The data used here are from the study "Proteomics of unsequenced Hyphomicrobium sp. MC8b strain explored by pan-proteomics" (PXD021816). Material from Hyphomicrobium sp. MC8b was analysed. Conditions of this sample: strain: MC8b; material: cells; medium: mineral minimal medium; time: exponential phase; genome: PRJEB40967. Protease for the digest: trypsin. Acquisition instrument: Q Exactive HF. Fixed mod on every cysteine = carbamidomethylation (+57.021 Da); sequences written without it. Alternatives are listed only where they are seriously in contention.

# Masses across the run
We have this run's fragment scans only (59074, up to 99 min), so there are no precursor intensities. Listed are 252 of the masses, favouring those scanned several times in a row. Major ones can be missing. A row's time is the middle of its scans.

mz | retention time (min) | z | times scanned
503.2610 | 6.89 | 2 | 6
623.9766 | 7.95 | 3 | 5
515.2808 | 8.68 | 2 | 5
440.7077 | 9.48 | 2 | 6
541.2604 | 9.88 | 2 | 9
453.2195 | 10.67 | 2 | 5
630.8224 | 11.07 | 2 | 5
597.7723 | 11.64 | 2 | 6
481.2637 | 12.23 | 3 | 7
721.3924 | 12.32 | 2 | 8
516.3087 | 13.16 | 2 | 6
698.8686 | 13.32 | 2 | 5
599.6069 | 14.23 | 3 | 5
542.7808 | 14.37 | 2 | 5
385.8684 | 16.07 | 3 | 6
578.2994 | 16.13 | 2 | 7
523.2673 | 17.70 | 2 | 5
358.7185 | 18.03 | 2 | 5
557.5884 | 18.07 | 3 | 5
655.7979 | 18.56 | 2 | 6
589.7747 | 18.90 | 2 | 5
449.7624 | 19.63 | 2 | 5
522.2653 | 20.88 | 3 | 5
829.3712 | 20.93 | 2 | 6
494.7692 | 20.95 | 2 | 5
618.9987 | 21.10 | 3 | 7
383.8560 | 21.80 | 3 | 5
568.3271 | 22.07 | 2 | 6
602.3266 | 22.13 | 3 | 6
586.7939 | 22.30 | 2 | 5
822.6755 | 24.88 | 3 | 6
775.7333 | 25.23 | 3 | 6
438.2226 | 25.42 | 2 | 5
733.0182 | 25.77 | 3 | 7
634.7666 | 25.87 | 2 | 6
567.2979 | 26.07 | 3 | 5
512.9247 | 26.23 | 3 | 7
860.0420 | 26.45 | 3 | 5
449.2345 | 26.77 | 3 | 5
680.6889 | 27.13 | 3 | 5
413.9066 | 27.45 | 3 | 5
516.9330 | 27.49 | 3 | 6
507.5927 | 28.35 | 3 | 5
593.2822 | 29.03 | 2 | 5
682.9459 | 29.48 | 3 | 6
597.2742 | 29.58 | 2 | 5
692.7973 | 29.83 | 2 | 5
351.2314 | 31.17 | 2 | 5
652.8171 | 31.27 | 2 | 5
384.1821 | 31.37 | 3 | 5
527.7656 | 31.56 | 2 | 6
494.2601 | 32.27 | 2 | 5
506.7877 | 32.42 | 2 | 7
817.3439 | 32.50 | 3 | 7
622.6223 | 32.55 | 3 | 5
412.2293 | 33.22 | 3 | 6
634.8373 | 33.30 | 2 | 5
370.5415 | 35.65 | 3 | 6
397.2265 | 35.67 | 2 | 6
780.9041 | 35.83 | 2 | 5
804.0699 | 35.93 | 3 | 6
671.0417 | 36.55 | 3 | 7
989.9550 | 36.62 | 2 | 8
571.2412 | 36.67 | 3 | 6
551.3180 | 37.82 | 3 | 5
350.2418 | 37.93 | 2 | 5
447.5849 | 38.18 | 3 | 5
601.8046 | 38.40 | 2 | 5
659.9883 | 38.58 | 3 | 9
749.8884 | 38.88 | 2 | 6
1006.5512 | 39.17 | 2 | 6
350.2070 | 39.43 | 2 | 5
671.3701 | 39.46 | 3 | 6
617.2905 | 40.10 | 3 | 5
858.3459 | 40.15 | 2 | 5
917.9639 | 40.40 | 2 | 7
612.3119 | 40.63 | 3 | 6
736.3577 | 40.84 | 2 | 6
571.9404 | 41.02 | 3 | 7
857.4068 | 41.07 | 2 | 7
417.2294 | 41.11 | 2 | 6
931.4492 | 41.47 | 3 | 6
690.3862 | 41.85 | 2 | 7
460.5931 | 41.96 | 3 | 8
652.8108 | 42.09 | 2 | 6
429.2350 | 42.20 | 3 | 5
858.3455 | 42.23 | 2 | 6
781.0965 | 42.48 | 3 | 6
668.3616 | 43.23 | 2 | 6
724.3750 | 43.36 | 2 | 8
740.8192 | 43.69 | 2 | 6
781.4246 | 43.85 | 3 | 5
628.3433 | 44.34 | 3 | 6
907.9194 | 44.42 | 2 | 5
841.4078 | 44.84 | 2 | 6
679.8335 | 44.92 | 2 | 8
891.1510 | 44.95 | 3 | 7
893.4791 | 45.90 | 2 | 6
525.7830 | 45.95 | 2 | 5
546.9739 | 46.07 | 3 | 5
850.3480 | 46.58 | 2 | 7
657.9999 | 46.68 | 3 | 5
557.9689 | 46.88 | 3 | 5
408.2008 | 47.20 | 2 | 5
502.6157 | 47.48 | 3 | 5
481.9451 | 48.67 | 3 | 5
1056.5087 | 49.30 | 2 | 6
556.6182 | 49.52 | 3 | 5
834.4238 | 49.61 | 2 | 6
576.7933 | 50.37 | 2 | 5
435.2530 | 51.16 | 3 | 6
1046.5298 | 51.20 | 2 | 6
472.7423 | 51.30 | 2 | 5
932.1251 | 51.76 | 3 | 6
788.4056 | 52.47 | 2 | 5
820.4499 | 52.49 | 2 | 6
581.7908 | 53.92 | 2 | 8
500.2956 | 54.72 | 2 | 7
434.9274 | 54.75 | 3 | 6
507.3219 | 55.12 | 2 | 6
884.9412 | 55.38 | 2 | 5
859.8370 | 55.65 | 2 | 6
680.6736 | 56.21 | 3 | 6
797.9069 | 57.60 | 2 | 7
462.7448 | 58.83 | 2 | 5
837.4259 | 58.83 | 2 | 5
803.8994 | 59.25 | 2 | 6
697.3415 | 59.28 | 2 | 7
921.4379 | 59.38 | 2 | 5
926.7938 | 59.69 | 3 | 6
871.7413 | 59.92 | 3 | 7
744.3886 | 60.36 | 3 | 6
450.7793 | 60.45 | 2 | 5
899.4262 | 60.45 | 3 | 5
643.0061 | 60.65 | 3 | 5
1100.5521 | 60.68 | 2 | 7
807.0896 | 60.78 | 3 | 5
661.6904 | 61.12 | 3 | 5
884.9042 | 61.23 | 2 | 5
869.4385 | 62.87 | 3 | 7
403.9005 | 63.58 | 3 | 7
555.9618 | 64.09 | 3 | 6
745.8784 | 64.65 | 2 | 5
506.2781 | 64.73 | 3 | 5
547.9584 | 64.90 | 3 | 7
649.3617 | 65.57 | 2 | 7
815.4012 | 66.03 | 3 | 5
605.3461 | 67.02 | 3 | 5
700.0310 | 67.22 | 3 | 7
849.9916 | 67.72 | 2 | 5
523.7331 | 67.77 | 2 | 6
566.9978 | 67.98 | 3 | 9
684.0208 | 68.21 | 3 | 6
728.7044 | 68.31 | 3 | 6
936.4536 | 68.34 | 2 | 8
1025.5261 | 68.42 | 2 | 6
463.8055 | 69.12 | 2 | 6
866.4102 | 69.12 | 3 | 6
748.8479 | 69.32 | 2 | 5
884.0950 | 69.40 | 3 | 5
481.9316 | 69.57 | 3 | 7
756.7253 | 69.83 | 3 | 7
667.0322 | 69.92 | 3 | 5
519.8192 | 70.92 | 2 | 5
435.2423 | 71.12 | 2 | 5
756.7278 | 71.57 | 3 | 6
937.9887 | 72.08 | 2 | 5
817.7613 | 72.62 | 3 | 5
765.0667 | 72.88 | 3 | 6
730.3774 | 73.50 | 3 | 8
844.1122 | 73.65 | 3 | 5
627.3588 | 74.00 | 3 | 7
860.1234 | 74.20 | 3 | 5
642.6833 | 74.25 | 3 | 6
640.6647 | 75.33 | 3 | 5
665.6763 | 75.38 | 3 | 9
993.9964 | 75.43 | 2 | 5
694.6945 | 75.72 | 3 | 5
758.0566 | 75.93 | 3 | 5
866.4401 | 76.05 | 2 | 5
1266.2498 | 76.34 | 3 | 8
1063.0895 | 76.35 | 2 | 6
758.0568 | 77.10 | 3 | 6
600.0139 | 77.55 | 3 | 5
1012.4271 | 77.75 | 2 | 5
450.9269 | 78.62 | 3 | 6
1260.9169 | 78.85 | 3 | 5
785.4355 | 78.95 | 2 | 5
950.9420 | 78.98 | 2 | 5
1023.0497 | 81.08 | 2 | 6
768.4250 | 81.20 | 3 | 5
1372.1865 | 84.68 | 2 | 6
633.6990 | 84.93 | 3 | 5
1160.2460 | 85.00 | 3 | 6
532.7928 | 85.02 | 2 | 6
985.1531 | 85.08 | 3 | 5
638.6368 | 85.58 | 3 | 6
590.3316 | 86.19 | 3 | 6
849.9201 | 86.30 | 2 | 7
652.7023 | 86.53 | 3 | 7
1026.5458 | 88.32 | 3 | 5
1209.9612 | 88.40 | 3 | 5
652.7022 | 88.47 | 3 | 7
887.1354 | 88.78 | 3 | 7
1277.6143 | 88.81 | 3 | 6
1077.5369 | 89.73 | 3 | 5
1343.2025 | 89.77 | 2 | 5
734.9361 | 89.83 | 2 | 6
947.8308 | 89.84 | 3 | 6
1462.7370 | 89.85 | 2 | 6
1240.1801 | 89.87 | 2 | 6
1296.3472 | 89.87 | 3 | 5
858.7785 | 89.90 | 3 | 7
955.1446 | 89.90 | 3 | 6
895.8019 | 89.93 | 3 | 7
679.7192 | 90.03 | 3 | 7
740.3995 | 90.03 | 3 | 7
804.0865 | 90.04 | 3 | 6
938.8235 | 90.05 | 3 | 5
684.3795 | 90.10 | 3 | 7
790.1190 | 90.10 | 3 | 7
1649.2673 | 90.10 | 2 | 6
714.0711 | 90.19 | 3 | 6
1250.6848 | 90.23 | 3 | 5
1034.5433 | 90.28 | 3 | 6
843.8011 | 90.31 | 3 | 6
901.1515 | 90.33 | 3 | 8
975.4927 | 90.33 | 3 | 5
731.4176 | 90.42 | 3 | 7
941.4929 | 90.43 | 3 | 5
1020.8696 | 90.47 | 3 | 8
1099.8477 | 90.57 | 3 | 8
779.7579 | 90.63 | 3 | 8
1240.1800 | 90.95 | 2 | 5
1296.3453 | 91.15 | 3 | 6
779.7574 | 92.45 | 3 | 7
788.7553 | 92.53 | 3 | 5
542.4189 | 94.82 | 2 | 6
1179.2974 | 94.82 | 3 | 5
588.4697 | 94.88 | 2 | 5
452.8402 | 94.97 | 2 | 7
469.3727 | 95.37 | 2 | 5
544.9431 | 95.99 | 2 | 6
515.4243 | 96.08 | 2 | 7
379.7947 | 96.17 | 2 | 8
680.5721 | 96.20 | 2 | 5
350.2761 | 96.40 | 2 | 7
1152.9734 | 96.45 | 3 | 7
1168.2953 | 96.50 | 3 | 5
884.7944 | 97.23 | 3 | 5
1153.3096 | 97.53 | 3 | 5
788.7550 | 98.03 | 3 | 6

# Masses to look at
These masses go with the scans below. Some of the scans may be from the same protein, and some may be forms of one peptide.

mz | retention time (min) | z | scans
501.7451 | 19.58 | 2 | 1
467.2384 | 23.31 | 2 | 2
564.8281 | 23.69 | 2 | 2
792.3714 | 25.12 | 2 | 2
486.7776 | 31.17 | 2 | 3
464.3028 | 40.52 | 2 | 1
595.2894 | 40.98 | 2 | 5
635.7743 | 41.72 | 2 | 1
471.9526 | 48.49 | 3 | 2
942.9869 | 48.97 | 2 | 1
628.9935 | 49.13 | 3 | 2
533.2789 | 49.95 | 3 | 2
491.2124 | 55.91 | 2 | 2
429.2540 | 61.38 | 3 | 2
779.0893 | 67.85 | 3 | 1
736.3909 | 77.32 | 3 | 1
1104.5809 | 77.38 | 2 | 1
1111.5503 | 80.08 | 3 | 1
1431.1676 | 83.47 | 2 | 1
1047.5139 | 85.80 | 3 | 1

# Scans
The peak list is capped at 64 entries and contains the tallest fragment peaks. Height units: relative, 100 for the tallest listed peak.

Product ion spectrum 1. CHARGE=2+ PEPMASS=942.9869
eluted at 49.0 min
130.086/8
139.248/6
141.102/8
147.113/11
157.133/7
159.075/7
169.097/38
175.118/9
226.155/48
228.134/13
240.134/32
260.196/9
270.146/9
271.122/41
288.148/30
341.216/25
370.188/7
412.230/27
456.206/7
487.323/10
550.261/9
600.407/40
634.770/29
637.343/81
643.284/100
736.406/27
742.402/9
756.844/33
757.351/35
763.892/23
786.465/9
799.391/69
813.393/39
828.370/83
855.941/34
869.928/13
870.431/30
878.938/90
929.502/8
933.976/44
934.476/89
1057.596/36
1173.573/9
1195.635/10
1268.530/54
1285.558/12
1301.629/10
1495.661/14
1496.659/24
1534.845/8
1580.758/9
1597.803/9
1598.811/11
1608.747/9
Putative peptide: MRVYYDRDADINLIK (confidence 99%)
What each peak is:
130.086/8 y1-NH3
139.248/6 ?
141.102/8 ?
147.113/11 y1
157.133/7 ?
159.075/7 ?
169.097/38 ?
175.118/9 ?
226.155/48 ?
228.134/13 internal IN
240.134/32 ?
260.196/9 y2
270.146/9 ?
271.122/41 b2-NH3
288.148/30 b2
341.216/25 internal INL
370.188/7 b3-NH3
412.230/27 ?
456.206/7 ?
487.323/10 y4
550.261/9 ?
600.407/40 y5
634.770/29 b10-NH3^2+
637.343/81 ?
643.284/100 b10^2+
736.406/27 ?
742.402/9 ?
756.844/33 b12^2+
757.351/35 b12^2+ iso1
763.892/23 ?
786.465/9 y7
799.391/69 ?
813.393/39 b13^2+
828.370/83 b6
855.941/34 ?
869.928/13 b14^2+
870.431/30 ?
878.938/90 ?
929.502/8 ?
933.976/44 parent-H2O^2+
934.476/89 parent-NH3^2+
1057.596/36 y9
1173.573/9 ?
1195.635/10 ?
1268.530/54 b10-NH3
1285.558/12 b10
1301.629/10 ?
1495.661/14 b12-NH3
1496.659/24 b12-NH3 iso1
1534.845/8 ?
1580.758/9 ?
1597.803/9 y13
1598.811/11 y13 iso1
1608.747/9 b13-NH3

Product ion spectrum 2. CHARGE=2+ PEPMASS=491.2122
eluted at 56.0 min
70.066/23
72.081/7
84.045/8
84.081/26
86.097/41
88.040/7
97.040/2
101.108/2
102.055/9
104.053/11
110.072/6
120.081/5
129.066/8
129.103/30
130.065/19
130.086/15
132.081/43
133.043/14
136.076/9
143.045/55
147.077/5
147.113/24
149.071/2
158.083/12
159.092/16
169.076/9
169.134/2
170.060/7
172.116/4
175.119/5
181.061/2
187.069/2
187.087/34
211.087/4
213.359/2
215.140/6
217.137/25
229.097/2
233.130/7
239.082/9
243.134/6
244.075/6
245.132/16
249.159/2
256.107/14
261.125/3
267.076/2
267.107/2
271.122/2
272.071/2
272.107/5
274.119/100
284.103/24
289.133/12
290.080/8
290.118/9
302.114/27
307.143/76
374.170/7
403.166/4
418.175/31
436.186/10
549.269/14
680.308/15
Putative peptide: DWMLECK (confidence 99%)
What each peak is:
70.066/23 ?
72.081/7 ?
84.045/8 Imm-E-H2O
84.081/26 Imm-K-NH3
86.097/41 Imm-L/I
88.040/7 a1
97.040/2 ?
101.108/2 Imm-K
102.055/9 Imm-E
104.053/11 Imm-M
110.072/6 ?
120.081/5 ?
129.066/8 ?
129.103/30 y1-H2O
130.065/19 ?
130.086/15 y1-NH3
132.081/43 ?
133.043/14 Imm-C(cam)
136.076/9 ?
143.045/55 ?
147.077/5 ?
147.113/24 y1
149.071/2 ?
158.083/12 ?
159.092/16 Imm-W
169.076/9 ?
169.134/2 ?
170.060/7 ?
172.116/4 ?
175.119/5 ?
181.061/2 ?
187.069/2 ?
187.087/34 ?
211.087/4 ?
213.359/2 ?
215.140/6 internal LE-CO
217.137/25 internal ML-CO
229.097/2 ?
233.130/7 ?
239.082/9 ?
243.134/6 internal LE
244.075/6 ?
245.132/16 internal ML
249.159/2 ?
256.107/14 ?
261.125/3 ?
267.076/2 ?
267.107/2 ?
271.122/2 ?
272.071/2 internal EC-H2O
272.107/5 ?
274.119/100 a2
284.103/24 b2-H2O
289.133/12 y2-H2O
290.080/8 internal EC
290.118/9 y2-NH3
302.114/27 b2
307.143/76 y2
374.170/7 ?
403.166/4 internal LEC
418.175/31 y3-H2O
436.186/10 y3
549.269/14 y4
680.308/15 y5

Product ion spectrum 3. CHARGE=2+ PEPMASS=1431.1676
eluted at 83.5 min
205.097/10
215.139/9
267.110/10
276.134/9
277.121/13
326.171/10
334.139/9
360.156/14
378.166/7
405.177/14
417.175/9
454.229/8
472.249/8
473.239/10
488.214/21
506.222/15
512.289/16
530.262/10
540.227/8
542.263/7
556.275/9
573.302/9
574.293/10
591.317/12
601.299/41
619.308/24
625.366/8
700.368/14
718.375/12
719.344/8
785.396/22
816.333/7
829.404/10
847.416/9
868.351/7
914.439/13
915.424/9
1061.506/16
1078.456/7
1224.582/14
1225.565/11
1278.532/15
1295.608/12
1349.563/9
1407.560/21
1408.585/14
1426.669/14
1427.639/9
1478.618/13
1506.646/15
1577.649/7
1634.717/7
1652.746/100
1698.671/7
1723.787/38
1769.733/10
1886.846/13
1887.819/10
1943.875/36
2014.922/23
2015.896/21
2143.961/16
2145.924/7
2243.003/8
Putative peptide: AGFETLVEAGYAPEMAYFECLHEVK (confidence 99%)
What each peak is:
205.097/10 internal GF
215.139/9 internal TL
267.110/10 internal HE
276.134/9 b3
277.121/13 ?
326.171/10 ?
334.139/9 internal GFE
360.156/14 internal FET-H2O
378.166/7 internal FET
405.177/14 b4
417.175/9 ?
454.229/8 ?
472.249/8 ?
473.239/10 ?
488.214/21 b5-H2O
506.222/15 b5
512.289/16 y4
530.262/10 ?
540.227/8 internal ECLH
542.263/7 ?
556.275/9 ?
573.302/9 ?
574.293/10 ?
591.317/12 a6
601.299/41 b6-H2O
619.308/24 b6
625.366/8 y5
700.368/14 b7-H2O
718.375/12 b7
719.344/8 ?
785.396/22 y6
816.333/7 ?
829.404/10 b8-H2O
847.416/9 b8
868.351/7 ?
914.439/13 y7
915.424/9 ?
1061.506/16 y8
1078.456/7 ?
1224.582/14 y9
1225.565/11 ?
1278.532/15 ?
1295.608/12 y10
1349.563/9 ?
1407.560/21 ?
1408.585/14 ?
1426.669/14 y11
1427.639/9 ?
1478.618/13 ?
1506.646/15 ?
1577.649/7 ?
1634.717/7 y13-H2O
1652.746/100 y13
1698.671/7 ?
1723.787/38 y14
1769.733/10 ?
1886.846/13 y15
1887.819/10 ?
1943.875/36 y16
2014.922/23 y17
2015.896/21 ?
2143.961/16 y18
2145.924/7 ?
2243.003/8 y19

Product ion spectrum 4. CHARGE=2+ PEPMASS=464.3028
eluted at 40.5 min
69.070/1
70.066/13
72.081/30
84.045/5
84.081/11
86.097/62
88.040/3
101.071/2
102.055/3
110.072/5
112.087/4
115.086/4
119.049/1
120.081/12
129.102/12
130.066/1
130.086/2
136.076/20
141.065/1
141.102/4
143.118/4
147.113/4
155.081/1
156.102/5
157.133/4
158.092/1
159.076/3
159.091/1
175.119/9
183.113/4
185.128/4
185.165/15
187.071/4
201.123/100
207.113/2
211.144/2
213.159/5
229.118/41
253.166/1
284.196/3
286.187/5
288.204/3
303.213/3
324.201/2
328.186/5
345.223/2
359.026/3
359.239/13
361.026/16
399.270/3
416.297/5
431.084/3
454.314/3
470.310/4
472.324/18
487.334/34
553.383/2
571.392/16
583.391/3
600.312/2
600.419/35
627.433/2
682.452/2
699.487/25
Putative peptide: DIVIALRK (confidence 99%)
What each peak is:
69.070/1 ?
70.066/13 ?
72.081/30 Imm-V
84.045/5 ?
84.081/11 Imm-K-NH3
86.097/62 Imm-L/I
88.040/3 a1
101.071/2 ?
102.055/3 ?
110.072/5 ?
112.087/4 Imm-R-NH3
115.086/4 ?
119.049/1 ?
120.081/12 ?
129.102/12 y1-H2O
130.066/1 ?
130.086/2 y1-NH3
136.076/20 ?
141.065/1 ?
141.102/4 ?
143.118/4 ?
147.113/4 y1
155.081/1 ?
156.102/5 ?
157.133/4 internal IA-CO
158.092/1 ?
159.076/3 ?
159.091/1 ?
175.119/9 ?
183.113/4 ?
185.128/4 internal IA
185.165/15 internal IV-CO
187.071/4 ?
201.123/100 a2
207.113/2 ?
211.144/2 ?
213.159/5 internal IV
229.118/41 b2
253.166/1 ?
284.196/3 internal VIA
286.187/5 y2-NH3
288.204/3 ?
303.213/3 y2
324.201/2 ?
328.186/5 b3
345.223/2 ?
359.026/3 ?
359.239/13 ?
361.026/16 ?
399.270/3 y3-NH3
416.297/5 y3
431.084/3 ?
454.314/3 internal IALR
470.310/4 y4-NH3
472.324/18 ?
487.334/34 y4
553.383/2 ?
571.392/16 ?
583.391/3 y5-NH3
600.312/2 ?
600.419/35 y5
627.433/2 ?
682.452/2 ?
699.487/25 y6

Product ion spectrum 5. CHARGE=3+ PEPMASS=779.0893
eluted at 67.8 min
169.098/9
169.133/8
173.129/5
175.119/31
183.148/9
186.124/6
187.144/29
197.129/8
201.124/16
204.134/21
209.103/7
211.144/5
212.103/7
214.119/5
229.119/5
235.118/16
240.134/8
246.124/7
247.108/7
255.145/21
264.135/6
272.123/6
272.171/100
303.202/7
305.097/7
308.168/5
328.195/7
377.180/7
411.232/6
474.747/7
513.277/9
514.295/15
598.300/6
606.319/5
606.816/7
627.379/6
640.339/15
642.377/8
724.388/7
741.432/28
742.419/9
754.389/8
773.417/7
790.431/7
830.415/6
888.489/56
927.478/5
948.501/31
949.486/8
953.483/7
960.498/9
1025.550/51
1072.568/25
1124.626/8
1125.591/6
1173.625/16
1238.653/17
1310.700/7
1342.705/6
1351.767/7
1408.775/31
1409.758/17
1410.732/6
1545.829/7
Putative peptide: KGAALMFAHGLNVHFNLIEPR (confidence 99%)
What each peak is:
169.098/9 b2-NH3
169.133/8 ?
173.129/5 ?
175.119/31 y1
183.148/9 ?
186.124/6 b2
187.144/29 ?
197.129/8 ?
201.124/16 ?
204.134/21 ?
209.103/7 internal AH
211.144/5 ?
212.103/7 ?
214.119/5 internal NV
229.119/5 ?
235.118/16 ?
240.134/8 b3-NH3
246.124/7 ?
247.108/7 ?
255.145/21 y2-NH3
264.135/6 ?
272.123/6 ?
272.171/100 y2
303.202/7 ?
305.097/7 ?
308.168/5 ?
328.195/7 b4
377.180/7 ?
411.232/6 ?
474.747/7 ?
513.277/9 y8^2+
514.295/15 y4
598.300/6 ?
606.319/5 b12^2+
606.816/7 b12^2+ iso1
627.379/6 y5
640.339/15 ?
642.377/8 ?
724.388/7 b14^2+
741.432/28 y6
742.419/9 ?
754.389/8 ?
773.417/7 y13^2+
790.431/7 b8
830.415/6 ?
888.489/56 y7
927.478/5 b9
948.501/31 ?
949.486/8 ?
953.483/7 ?
960.498/9 ?
1025.550/51 y8
1072.568/25 b20-NH3^2+
1124.626/8 y9
1125.591/6 ?
1173.625/16 ?
1238.653/17 y10
1310.700/7 b13
1342.705/6 ?
1351.767/7 y11
1408.775/31 y12
1409.758/17 ?
1410.732/6 ?
1545.829/7 y13

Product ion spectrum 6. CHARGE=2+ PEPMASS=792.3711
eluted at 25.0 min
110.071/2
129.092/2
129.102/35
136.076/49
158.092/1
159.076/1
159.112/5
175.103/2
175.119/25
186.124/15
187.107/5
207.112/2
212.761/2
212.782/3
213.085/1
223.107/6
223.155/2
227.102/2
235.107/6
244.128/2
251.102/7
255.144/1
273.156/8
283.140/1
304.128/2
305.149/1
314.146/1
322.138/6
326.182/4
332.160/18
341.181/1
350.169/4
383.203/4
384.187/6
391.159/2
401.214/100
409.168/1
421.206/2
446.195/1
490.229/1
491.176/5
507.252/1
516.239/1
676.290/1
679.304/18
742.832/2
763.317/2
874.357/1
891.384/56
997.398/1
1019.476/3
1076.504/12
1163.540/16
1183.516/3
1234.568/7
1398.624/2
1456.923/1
Putative peptide: unassigned

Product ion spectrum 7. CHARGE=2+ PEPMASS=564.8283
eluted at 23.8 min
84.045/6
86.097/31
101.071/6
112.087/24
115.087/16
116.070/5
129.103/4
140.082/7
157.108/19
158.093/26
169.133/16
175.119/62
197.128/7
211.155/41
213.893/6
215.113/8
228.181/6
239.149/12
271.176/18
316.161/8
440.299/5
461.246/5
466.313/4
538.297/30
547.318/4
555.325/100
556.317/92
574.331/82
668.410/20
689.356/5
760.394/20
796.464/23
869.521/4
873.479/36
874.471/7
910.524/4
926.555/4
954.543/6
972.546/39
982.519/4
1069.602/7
Putative peptide: RVLADIQTGR (confidence 99%)
What each peak is:
84.045/6 Imm-Q-NH3
86.097/31 Imm-L/I
101.071/6 Imm-Q
112.087/24 Imm-R-NH3
115.087/16 ?
116.070/5 ?
129.103/4 ?
140.082/7 ?
157.108/19 y1-H2O
158.093/26 y1-NH3
169.133/16 ?
175.119/62 y1
197.128/7 ?
211.155/41 ?
213.893/6 ?
215.113/8 y2-NH3
228.181/6 a2
239.149/12 b2-NH3
271.176/18 ?
316.161/8 y3-NH3
440.299/5 b4
461.246/5 y4
466.313/4 ?
538.297/30 b5-NH3
547.318/4 ?
555.325/100 b5
556.317/92 parent-NH3^2+
574.331/82 y5
668.410/20 b6
689.356/5 y6
760.394/20 y7
796.464/23 b7
869.521/4 ?
873.479/36 y8
874.471/7 ?
910.524/4 ?
926.555/4 ?
954.543/6 b9
972.546/39 y9
982.519/4 ?
1069.602/7 ?

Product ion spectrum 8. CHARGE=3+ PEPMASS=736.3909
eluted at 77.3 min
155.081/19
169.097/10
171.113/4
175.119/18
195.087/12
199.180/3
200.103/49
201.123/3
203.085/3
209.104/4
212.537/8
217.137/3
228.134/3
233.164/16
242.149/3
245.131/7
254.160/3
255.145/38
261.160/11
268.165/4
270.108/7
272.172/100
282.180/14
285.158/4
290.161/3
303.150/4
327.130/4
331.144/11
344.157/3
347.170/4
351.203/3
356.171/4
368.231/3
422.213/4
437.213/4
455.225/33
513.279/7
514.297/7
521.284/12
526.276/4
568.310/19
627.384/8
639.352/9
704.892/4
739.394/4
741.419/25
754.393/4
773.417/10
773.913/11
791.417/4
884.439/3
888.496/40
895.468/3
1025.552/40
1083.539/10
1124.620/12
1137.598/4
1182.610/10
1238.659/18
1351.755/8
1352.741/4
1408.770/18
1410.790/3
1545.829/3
Compared with scan 5, the neutral mass is about 128.10 Da lighter. Recurring here: that scan's y8, y8^2+, y9, y10, y11, y12, y13 and y13^2+. Moved by the same mass: scan 5's b4 to 200.103 (b3 here), b13 to 1182.610 (b12 here).
Putative peptide: GAALMFAHGLNVHFNLIEPR (confidence 98%)
What each peak is:
155.081/19 ?
169.097/10 ?
171.113/4 internal GL
175.119/18 y1
195.087/12 internal HG
199.180/3 ?
200.103/49 b3
201.123/3 ?
203.085/3 ?
209.104/4 internal AH
212.537/8 ?
217.137/3 internal LM-CO
228.134/3 internal LN
233.164/16 ?
242.149/3 ?
245.131/7 internal LM
254.160/3 y2-H2O
255.145/38 y2-NH3
261.160/11 ?
268.165/4 ?
270.108/7 ?
272.172/100 y2
282.180/14 ?
285.158/4 internal GLN
290.161/3 ?
303.150/4 ?
327.130/4 ?
331.144/11 ?
344.157/3 ?
347.170/4 ?
351.203/3 ?
356.171/4 internal FAH
368.231/3 ?
422.213/4 internal HGLN
437.213/4 ?
455.225/33 ?
513.279/7 y8^2+
514.297/7 y4
521.284/12 ?
526.276/4 ?
568.310/19 ?
627.384/8 y5
639.352/9 ?
704.892/4 y12^2+
739.394/4 ?
741.419/25 y6
754.393/4 ?
773.417/10 y13^2+
773.913/11 y13^2+ iso1
791.417/4 ?
884.439/3 ?
888.496/40 y7
895.468/3 b17-NH3^2+
1025.552/40 y8
1083.539/10 b11
1124.620/12 y9
1137.598/4 ?
1182.610/10 b12
1238.659/18 y10
1351.755/8 y11
1352.741/4 ?
1408.770/18 y12
1410.790/3 ?
1545.829/3 y13

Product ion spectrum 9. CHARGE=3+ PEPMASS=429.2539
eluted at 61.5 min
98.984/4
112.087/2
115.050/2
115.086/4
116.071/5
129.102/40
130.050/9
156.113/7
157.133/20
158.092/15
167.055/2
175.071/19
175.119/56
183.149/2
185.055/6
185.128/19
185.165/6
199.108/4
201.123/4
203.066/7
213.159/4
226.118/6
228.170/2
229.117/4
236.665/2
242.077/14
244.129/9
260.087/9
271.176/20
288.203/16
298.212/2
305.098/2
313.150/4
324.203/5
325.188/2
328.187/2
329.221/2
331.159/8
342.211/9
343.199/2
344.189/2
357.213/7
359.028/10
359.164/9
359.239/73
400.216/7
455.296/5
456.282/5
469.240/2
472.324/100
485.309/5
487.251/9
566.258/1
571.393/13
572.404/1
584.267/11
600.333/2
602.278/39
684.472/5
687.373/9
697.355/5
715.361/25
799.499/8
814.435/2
Putative peptide: DSGVKDIVIALR (confidence 99%)
What each peak is:
98.984/4 ?
112.087/2 Imm-R-NH3
115.050/2 ?
115.086/4 ?
116.071/5 ?
129.102/40 ?
130.050/9 ?
156.113/7 ?
157.133/20 internal IA-CO
158.092/15 y1-NH3
167.055/2 ?
175.071/19 a2
175.119/56 y1
183.149/2 ?
185.055/6 b2-H2O
185.128/19 internal IA
185.165/6 internal IV-CO
199.108/4 ?
201.123/4 internal DI-CO
203.066/7 b2
213.159/4 internal IV
226.118/6 ?
228.170/2 internal VK
229.117/4 internal DI
236.665/2 y4^2+
242.077/14 b3-H2O
244.129/9 b5^2+
260.087/9 b3
271.176/20 y2-NH3
288.203/16 y2
298.212/2 internal IAL
305.098/2 ?
313.150/4 ?
324.203/5 ?
325.188/2 ?
328.187/2 internal DIV
329.221/2 ?
331.159/8 ?
342.211/9 y3-NH3
343.199/2 internal VKD
344.189/2 ?
357.213/7 internal KDI
359.028/10 ?
359.164/9 ?
359.239/73 y3
400.216/7 internal GVKD
455.296/5 y4-NH3
456.282/5 internal VKDI
469.240/2 b5-H2O
472.324/100 y4
485.309/5 ?
487.251/9 b5
566.258/1 ?
571.393/13 y5
572.404/1 ?
584.267/11 b6-H2O
600.333/2 ?
602.278/39 b6
684.472/5 y6
687.373/9 ?
697.355/5 b7-H2O
715.361/25 b7
799.499/8 y7
814.435/2 b8

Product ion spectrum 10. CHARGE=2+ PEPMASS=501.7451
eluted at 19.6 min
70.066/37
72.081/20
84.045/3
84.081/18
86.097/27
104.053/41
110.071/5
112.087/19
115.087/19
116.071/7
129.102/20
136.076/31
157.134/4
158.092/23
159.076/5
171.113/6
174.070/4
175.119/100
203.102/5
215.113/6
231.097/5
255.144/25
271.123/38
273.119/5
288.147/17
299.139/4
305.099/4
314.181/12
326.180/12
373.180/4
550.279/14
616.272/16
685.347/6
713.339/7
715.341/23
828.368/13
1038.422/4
Compared with scan 1, the neutral mass is about 882.48 Da lighter. Shared peaks include that scan's b2 and b6. Moved by the same mass: scan 1's y9 to 175.119 (y1 here).
Putative peptide: MRVYYDR (confidence 99%)
What each peak is:
70.066/37 ?
72.081/20 Imm-V
84.045/3 ?
84.081/18 ?
86.097/27 ?
104.053/41 Imm-M
110.071/5 ?
112.087/19 Imm-R-NH3
115.087/19 ?
116.071/7 ?
129.102/20 ?
136.076/31 Imm-Y
157.134/4 ?
158.092/23 y1-NH3
159.076/5 ?
171.113/6 ?
174.070/4 ?
175.119/100 y1
203.102/5 ?
215.113/6 ?
231.097/5 ?
255.144/25 ?
271.123/38 b2-NH3
273.119/5 y2-NH3
288.147/17 b2
299.139/4 ?
305.099/4 ?
314.181/12 ?
326.180/12 ?
373.180/4 ?
550.279/14 b4
616.272/16 y4
685.347/6 a5
713.339/7 b5
715.341/23 y5
828.368/13 b6
1038.422/4 ?

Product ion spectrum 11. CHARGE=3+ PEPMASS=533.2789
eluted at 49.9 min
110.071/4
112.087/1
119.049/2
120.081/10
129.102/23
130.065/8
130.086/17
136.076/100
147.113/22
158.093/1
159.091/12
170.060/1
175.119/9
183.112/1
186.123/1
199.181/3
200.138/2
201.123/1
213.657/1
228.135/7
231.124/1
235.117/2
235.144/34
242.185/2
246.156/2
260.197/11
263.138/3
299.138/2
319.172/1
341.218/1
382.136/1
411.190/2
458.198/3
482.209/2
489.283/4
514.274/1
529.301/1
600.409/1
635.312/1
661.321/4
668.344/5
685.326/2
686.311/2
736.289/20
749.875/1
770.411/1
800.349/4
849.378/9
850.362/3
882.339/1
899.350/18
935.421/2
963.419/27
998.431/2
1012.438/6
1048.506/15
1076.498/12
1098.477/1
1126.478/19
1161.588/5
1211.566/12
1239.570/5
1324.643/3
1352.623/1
Compared with scan 1, this peptide measures about 287.14 Da lighter. The peaks in common include that scan's y1, y2 and y5. Moved by the same mass: scan 1's b10 to 998.431 (b8 here).
Putative peptide: VYYDRDADINLIK (confidence 99%)
What each peak is:
110.071/4 ?
112.087/1 Imm-R-NH3
119.049/2 ?
120.081/10 ?
129.102/23 y1-H2O
130.065/8 ?
130.086/17 y1-NH3
136.076/100 Imm-Y
147.113/22 y1
158.093/1 ?
159.091/12 ?
170.060/1 ?
175.119/9 ?
183.112/1 ?
186.123/1 ?
199.181/3 ?
200.138/2 internal IN-CO
201.123/1 ?
213.657/1 ?
228.135/7 internal IN
231.124/1 ?
235.117/2 ?
235.144/34 a2
242.185/2 y2-H2O
246.156/2 ?
260.197/11 y2
263.138/3 b2
299.138/2 ?
319.172/1 ?
341.218/1 internal INL
382.136/1 ?
411.190/2 ?
458.198/3 internal DRDA
482.209/2 ?
489.283/4 ?
514.274/1 ?
529.301/1 y9^2+
600.409/1 y5
635.312/1 ?
661.321/4 ?
668.344/5 y11^2+
685.326/2 ?
686.311/2 ?
736.289/20 ?
749.875/1 y12^2+
770.411/1 ?
800.349/4 ?
849.378/9 ?
850.362/3 ?
882.339/1 ?
899.350/18 ?
935.421/2 ?
963.419/27 ?
998.431/2 b8
1012.438/6 ?
1048.506/15 ?
1076.498/12 ?
1098.477/1 ?
1126.478/19 ?
1161.588/5 ?
1211.566/12 ?
1239.570/5 ?
1324.643/3 ?
1352.623/1 ?

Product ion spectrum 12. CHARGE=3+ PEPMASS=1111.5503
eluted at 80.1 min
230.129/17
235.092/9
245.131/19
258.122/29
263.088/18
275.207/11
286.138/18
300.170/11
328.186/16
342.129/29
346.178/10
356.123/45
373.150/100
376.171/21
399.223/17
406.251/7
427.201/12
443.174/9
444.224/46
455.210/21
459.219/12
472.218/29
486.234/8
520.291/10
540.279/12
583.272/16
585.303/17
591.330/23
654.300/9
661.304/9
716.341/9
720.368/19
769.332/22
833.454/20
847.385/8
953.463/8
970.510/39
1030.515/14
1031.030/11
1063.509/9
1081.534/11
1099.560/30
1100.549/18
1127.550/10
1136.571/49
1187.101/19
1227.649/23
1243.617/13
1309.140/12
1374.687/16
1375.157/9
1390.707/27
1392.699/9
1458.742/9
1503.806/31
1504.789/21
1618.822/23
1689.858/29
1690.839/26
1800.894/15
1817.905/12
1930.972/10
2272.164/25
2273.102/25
Putative peptide: WADVIMMLTPDELQADIYKEQ[-17.0265]LEPNMKK (confidence 55%); WADVIMMLTPDELQADIYKEQLEPN[-17.0265]MKK (confidence 20%)
Localization is not certain.
What each peak is (first sequence):
230.129/17 a2
235.092/9 internal MM-CO
245.131/19 internal IM
258.122/29 b2
263.088/18 internal MM
275.207/11 y2
286.138/18 internal ADV
300.170/11 ?
328.186/16 internal DVI
342.129/29 internal PDE
346.178/10 internal MLT
356.123/45 ?
373.150/100 b3
376.171/21 internal IMM
399.223/17 internal ADVI
406.251/7 y3
427.201/12 ?
443.174/9 internal TPDE
444.224/46 a4
455.210/21 internal PDEL
459.219/12 ?
472.218/29 b4
486.234/8 ?
520.291/10 y4
540.279/12 ?
583.272/16 internal PDELQ
585.303/17 b5
591.330/23 ?
654.300/9 ?
661.304/9 ?
716.341/9 b6
720.368/19 ?
769.332/22 ?
833.454/20 ?
847.385/8 b7
953.463/8 y8-NH3
970.510/39 y8
1030.515/14 y17^2+
1031.030/11 ?
1063.509/9 ?
1081.534/11 y9-H2O
1099.560/30 y9
1100.549/18 ?
1127.550/10 y19-H2O^2+
1136.571/49 y19^2+
1187.101/19 y20^2+
1227.649/23 y10
1243.617/13 y21^2+
1309.140/12 y22^2+
1374.687/16 y23^2+
1375.157/9 ?
1390.707/27 y11
1392.699/9 ?
1458.742/9 ?
1503.806/31 y12
1504.789/21 ?
1618.822/23 y13
1689.858/29 y14
1690.839/26 ?
1800.894/15 y15-NH3
1817.905/12 y15
1930.972/10 y16
2272.164/25 ?
2273.102/25 ?

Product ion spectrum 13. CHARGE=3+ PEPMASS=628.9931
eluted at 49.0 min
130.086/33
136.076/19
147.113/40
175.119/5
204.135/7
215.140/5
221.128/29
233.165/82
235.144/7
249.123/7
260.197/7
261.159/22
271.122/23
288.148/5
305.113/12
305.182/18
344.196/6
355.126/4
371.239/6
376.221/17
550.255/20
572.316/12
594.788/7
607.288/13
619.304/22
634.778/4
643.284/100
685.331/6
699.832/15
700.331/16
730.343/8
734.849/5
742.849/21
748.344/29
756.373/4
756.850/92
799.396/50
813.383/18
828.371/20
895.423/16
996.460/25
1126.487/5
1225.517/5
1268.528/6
The same neutral mass as scan 1, in a different charge state and at about the same time. Recurring here: scan 1's b2, b6, b10^2+, b12^2+, b13^2+, y1 and y2.
Putative peptide: MRVYYDRDADINLIK (confidence 99%)
What each peak is:
130.086/33 y1-NH3
136.076/19 Imm-Y
147.113/40 y1
175.119/5 ?
204.135/7 ?
215.140/5 ?
221.128/29 ?
233.165/82 ?
235.144/7 ?
249.123/7 ?
260.197/7 y2
261.159/22 ?
271.122/23 b2-NH3
288.148/5 b2
305.113/12 ?
305.182/18 ?
344.196/6 ?
355.126/4 ?
371.239/6 ?
376.221/17 ?
550.255/20 b8^2+
572.316/12 ?
594.788/7 ?
607.288/13 ?
619.304/22 ?
634.778/4 b10-NH3^2+
643.284/100 b10^2+
685.331/6 ?
699.832/15 b11^2+
700.331/16 b11^2+ iso1
730.343/8 ?
734.849/5 ?
742.849/21 ?
748.344/29 ?
756.373/4 ?
756.850/92 b12^2+
799.396/50 ?
813.383/18 b13^2+
828.371/20 b6
895.423/16 ?
996.460/25 ?
1126.487/5 ?
1225.517/5 ?
1268.528/6 b10-NH3

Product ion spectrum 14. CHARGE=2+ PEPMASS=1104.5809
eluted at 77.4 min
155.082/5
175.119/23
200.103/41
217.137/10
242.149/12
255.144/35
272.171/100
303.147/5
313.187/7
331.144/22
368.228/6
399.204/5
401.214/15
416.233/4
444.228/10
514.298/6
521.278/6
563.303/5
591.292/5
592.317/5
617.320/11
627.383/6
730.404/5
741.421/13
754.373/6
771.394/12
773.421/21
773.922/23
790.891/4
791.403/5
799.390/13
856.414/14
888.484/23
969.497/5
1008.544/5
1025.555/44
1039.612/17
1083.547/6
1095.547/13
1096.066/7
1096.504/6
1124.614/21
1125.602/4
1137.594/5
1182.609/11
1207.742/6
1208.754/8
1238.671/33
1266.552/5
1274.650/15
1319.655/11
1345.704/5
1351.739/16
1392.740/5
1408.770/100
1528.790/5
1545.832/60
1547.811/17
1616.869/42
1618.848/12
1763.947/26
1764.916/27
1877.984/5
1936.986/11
Putative peptide: GAALMFAHGLNVHFNLIEPR as its M+1 isotope (confidence 99%)
What each peak is:
155.082/5 ?
175.119/23 y1
200.103/41 b3
217.137/10 ?
242.149/12 ?
255.144/35 y2-NH3
272.171/100 y2
303.147/5 ?
313.187/7 b4
331.144/22 ?
368.228/6 ?
399.204/5 ?
401.214/15 y3
416.233/4 a5
444.228/10 b5
514.298/6 y4
521.278/6 ?
563.303/5 a6
591.292/5 b6
592.317/5 ?
617.320/11 ?
627.383/6 y5
730.404/5 ?
741.421/13 y6
754.373/6 ?
771.394/12 a8
773.421/21 y13^2+
773.922/23 y13^2+ iso1
790.891/4 b15^2+
791.403/5 ?
799.390/13 b8
856.414/14 b9
888.484/23 y7
969.497/5 b10
1008.544/5 ?
1025.555/44 y8
1039.612/17 ?
1083.547/6 b11
1095.547/13 ?
1096.066/7 ?
1096.504/6 ?
1124.614/21 y9
1125.602/4 ?
1137.594/5 ?
1182.609/11 b12
1207.742/6 ?
1208.754/8 ?
1238.671/33 y10
1266.552/5 ?
1274.650/15 ?
1319.655/11 b13
1345.704/5 ?
1351.739/16 y11
1392.740/5 ?
1408.770/100 y12
1528.790/5 y13-NH3
1545.832/60 y13
1547.811/17 ?
1616.869/42 y14
1618.848/12 ?
1763.947/26 y15
1764.916/27 ?
1877.984/5 ?
1936.986/11 ?

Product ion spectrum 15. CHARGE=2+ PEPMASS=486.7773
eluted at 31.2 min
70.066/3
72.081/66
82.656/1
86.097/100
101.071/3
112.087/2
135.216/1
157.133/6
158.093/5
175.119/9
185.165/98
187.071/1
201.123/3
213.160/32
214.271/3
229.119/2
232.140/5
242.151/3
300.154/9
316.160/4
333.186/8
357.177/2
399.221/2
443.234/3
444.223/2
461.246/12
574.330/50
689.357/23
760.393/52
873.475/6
Relative to scan 7, the neutral mass is about 156.10 Da lighter. Recurring here: that scan's y1, y4, y5, y6, y7 and y8. Shifted by that mass: that scan's b5 to 399.221 (b4 here).
Putative peptide: VLADIQTGR (confidence 99%)
What each peak is:
70.066/3 ?
72.081/66 Imm-V
82.656/1 ?
86.097/100 Imm-L/I
101.071/3 Imm-Q
112.087/2 Imm-R-NH3
135.216/1 ?
157.133/6 ?
158.093/5 y1-NH3
175.119/9 y1
185.165/98 a2
187.071/1 internal AD
201.123/3 internal DI-CO
213.160/32 b2
214.271/3 ?
229.119/2 internal DI
232.140/5 y2
242.151/3 internal IQ
300.154/9 internal LAD
316.160/4 y3-NH3
333.186/8 y3
357.177/2 internal DIQ
399.221/2 b4
443.234/3 y4-H2O
444.223/2 y4-NH3
461.246/12 y4
574.330/50 y5
689.357/23 y6
760.393/52 y7
873.475/6 y8

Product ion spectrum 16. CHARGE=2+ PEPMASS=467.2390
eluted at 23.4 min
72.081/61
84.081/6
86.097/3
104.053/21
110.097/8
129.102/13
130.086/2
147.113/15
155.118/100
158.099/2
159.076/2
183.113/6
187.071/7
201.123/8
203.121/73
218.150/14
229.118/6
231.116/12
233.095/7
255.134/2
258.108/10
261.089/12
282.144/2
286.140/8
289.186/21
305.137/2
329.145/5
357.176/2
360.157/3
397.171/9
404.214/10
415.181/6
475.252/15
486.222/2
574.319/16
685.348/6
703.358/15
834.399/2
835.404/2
Putative peptide: VMEVADAAK (confidence 99%)
What each peak is:
72.081/61 Imm-V
84.081/6 Imm-K-NH3
86.097/3 ?
104.053/21 Imm-M
110.097/8 ?
129.102/13 y1-H2O
130.086/2 y1-NH3
147.113/15 y1
155.118/100 ?
158.099/2 ?
159.076/2 internal AD-CO
183.113/6 ?
187.071/7 internal AD
201.123/8 y2-NH3
203.121/73 a2
218.150/14 y2
229.118/6 internal EV
231.116/12 b2
233.095/7 internal ME-CO
255.134/2 ?
258.108/10 internal ADA
261.089/12 internal ME
282.144/2 ?
286.140/8 internal VAD
289.186/21 y3
305.137/2 ?
329.145/5 internal ADAA
357.176/2 internal VADA
360.157/3 b3
397.171/9 ?
404.214/10 y4
415.181/6 internal EVAD
475.252/15 y5
486.222/2 ?
574.319/16 y6
685.348/6 y7-H2O
703.358/15 y7
834.399/2 y8
835.404/2 y8 iso1

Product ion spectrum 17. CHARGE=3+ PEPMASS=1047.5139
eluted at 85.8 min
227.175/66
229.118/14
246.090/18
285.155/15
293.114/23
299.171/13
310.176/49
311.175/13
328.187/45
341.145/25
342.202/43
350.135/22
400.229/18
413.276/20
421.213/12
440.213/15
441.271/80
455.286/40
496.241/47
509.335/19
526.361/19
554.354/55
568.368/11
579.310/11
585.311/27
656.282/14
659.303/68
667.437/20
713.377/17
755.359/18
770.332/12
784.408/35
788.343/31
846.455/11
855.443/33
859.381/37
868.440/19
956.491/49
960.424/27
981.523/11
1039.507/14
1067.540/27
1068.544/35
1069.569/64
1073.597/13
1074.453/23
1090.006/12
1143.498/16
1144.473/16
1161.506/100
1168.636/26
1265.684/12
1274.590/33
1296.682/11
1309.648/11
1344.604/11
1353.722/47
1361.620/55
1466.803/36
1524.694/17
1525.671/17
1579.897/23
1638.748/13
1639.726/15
Putative peptide: LIVDLIYEGGIANMNYSISNTAEYGEYK (confidence 98%)
What each peak is:
227.175/66 b2
229.118/14 internal DL
246.090/18 internal NM
285.155/15 ?
293.114/23 internal YE
299.171/13 internal IAN
310.176/49 y2
311.175/13 ?
328.187/45 internal IVD
341.145/25 ?
342.202/43 internal DLI
350.135/22 internal YEG
400.229/18 ?
413.276/20 a4
421.213/12 y3-H2O
440.213/15 ?
441.271/80 b4
455.286/40 ?
496.241/47 y4
509.335/19 ?
526.361/19 a5
554.354/55 b5
568.368/11 ?
579.310/11 ?
585.311/27 ?
656.282/14 ?
659.303/68 y5
667.437/20 b6
713.377/17 ?
755.359/18 ?
770.332/12 y6-H2O
784.408/35 ?
788.343/31 y6
846.455/11 ?
855.443/33 ?
859.381/37 y7
868.440/19 ?
956.491/49 ?
960.424/27 y8
981.523/11 ?
1039.507/14 ?
1067.540/27 ?
1068.544/35 ?
1069.569/64 ?
1073.597/13 b10
1074.453/23 ?
1090.006/12 ?
1143.498/16 y10-H2O
1144.473/16 y10-NH3
1161.506/100 y10
1168.636/26 ?
1265.684/12 ?
1274.590/33 y11
1296.682/11 ?
1309.648/11 ?
1344.604/11 y12-NH3
1353.722/47 ?
1361.620/55 y12
1466.803/36 ?
1524.694/17 y13
1525.671/17 ?
1579.897/23 ?
1638.748/13 ?
1639.726/15 ?

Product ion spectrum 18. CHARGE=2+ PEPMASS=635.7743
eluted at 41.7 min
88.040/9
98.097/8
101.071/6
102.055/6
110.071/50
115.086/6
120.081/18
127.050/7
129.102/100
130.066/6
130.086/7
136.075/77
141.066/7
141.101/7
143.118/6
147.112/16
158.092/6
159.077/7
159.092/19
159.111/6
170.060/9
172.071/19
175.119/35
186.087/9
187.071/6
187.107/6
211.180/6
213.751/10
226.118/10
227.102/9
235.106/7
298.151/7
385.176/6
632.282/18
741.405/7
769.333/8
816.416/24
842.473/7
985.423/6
Putative peptide: unassigned

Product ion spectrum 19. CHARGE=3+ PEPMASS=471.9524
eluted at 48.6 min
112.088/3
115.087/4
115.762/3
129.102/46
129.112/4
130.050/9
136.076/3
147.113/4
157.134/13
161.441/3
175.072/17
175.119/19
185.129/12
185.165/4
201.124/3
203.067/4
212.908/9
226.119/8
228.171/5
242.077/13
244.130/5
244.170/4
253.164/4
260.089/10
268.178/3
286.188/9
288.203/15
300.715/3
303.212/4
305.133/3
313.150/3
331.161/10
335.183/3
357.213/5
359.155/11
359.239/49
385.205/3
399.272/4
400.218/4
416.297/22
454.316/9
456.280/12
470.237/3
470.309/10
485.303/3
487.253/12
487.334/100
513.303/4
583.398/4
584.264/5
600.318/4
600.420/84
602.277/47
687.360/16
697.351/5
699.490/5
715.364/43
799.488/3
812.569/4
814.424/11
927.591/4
Against scan 9, the neutral mass is about 128.10 Da heavier. Recurring here: that scan's b2, b3, b5, b5^2+, b6, b7 and b8. Moved by the same mass, divided by the ion's charge: scan 9's y1 to 303.212 (y2 here), y2 to 416.297 (y3 here), y3 to 487.334 (y4 here), y4 to 600.420 (y5 here), y4^2+ to 300.715 (y5^2+ here).
Putative peptide: DSGVKDIVIALRK (confidence 99%)
What each peak is:
112.088/3 Imm-R-NH3
115.087/4 ?
115.762/3 ?
129.102/46 y1-H2O
129.112/4 Imm-R
130.050/9 ?
136.076/3 ?
147.113/4 y1
157.134/13 internal IA-CO
161.441/3 ?
175.072/17 a2
175.119/19 ?
185.129/12 internal IA
185.165/4 ?
201.124/3 ?
203.067/4 b2
212.908/9 ?
226.119/8 ?
228.171/5 internal VK
242.077/13 b3-H2O
244.130/5 b5^2+
244.170/4 y4^2+
253.164/4 ?
260.089/10 b3
268.178/3 ?
286.188/9 y2-NH3
288.203/15 ?
300.715/3 y5^2+
303.212/4 y2
305.133/3 ?
313.150/3 ?
331.161/10 a4
335.183/3 ?
357.213/5 internal KDI
359.155/11 b4
359.239/49 ?
385.205/3 ?
399.272/4 y3-NH3
400.218/4 internal GVKD
416.297/22 y3
454.316/9 internal IALR
456.280/12 internal VKDI
470.237/3 ?
470.309/10 y4-NH3
485.303/3 ?
487.253/12 b5
487.334/100 y4
513.303/4 ?
583.398/4 y5-NH3
584.264/5 b6-H2O
600.318/4 ?
600.420/84 y5
602.277/47 b6
687.360/16 ?
697.351/5 b7-H2O
699.490/5 y6
715.364/43 b7
799.488/3 ?
812.569/4 y7
814.424/11 b8
927.591/4 y8

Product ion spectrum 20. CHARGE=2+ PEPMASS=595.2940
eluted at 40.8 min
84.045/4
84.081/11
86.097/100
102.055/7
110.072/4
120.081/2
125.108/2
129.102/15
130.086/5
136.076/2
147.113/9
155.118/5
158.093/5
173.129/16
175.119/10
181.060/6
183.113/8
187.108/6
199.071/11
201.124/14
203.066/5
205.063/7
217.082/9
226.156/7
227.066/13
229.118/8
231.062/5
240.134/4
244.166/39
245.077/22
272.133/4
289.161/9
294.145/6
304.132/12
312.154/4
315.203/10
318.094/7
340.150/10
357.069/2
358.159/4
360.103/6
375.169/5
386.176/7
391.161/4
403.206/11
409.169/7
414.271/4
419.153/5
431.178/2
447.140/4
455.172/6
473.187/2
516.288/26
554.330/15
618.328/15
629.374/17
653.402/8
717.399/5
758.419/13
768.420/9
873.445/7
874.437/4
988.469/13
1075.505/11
Putative peptide: not identified

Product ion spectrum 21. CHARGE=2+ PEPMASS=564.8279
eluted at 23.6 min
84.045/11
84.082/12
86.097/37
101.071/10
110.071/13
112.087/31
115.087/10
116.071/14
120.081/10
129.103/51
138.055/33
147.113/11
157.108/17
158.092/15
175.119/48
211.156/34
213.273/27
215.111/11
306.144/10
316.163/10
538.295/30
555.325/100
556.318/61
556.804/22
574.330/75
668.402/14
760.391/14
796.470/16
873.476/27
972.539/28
The same precursor as scan 7 and at about the same time. Recurring here: that scan's b5, b6, b7, y1, y5, y7, y8 and y9.
Putative peptide: RVLADIQTGR (confidence 99%)
What each peak is:
84.045/11 Imm-Q-NH3
84.082/12 ?
86.097/37 Imm-L/I
101.071/10 Imm-Q
110.071/13 ?
112.087/31 Imm-R-NH3
115.087/10 ?
116.071/14 ?
120.081/10 ?
129.103/51 ?
138.055/33 ?
147.113/11 ?
157.108/17 y1-H2O
158.092/15 y1-NH3
175.119/48 y1
211.156/34 ?
213.273/27 ?
215.111/11 y2-NH3
306.144/10 ?
316.163/10 y3-NH3
538.295/30 b5-NH3
555.325/100 b5
556.318/61 parent-NH3^2+
556.804/22 ?
574.330/75 y5
668.402/14 b6
760.391/14 y7
796.470/16 b7
873.476/27 y8
972.539/28 y9

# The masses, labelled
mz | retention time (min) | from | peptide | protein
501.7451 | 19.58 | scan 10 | MRVYYDR | ilvC
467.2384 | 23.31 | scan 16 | VMEVADAAK | ilvC
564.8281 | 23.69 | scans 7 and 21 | RVLADIQTGR | ilvC
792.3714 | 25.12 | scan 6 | no label | -
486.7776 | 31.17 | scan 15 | VLADIQTGR | ilvC
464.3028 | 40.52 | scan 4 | DIVIALRK | ilvC
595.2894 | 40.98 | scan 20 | no label | -
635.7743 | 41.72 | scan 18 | no label | -
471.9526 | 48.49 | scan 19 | DSGVKDIVIALRK | ilvC
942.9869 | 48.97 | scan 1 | MRVYYDRDADINLIK | ilvC
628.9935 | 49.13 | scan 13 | MRVYYDRDADINLIK | ilvC
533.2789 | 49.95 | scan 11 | VYYDRDADINLIK | ilvC
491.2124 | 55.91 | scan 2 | DWMLECK | ilvC
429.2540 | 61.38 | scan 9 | DSGVKDIVIALR | ilvC
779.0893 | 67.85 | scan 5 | KGAALMFAHGLNVHFNLIEPR | a variant or close relative of ilvC
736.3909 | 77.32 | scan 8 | GAALMFAHGLNVHFNLIEPR | a variant or close relative of ilvC
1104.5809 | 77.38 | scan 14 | GAALMFAHGLNVHFNLIEPR as its M+1 isotope | a variant or close relative of ilvC
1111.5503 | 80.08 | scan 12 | WADVIMMLTPDELQADIYKEQ[-17.0265]LEPNMKK (uncertain) | ilvC, if the peptide is right
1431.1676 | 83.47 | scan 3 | AGFETLVEAGYAPEMAYFECLHEVK | ilvC
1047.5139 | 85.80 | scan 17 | LIVDLIYEGGIANMNYSISNTAEYGEYK | ilvC

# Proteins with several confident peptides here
- Scans 1, 2, 3, 4, 5, 7, 8, 9, 10, 11, 13, 14, 15, 16, 17, 19 and 21: 14 peptides of Ketol-acid reductoisomerase (NADP(+)) (ilvC, A0A1I7N3V1, Hyphomicrobium facile) or of its close relatives. Scan 12 may belong here too.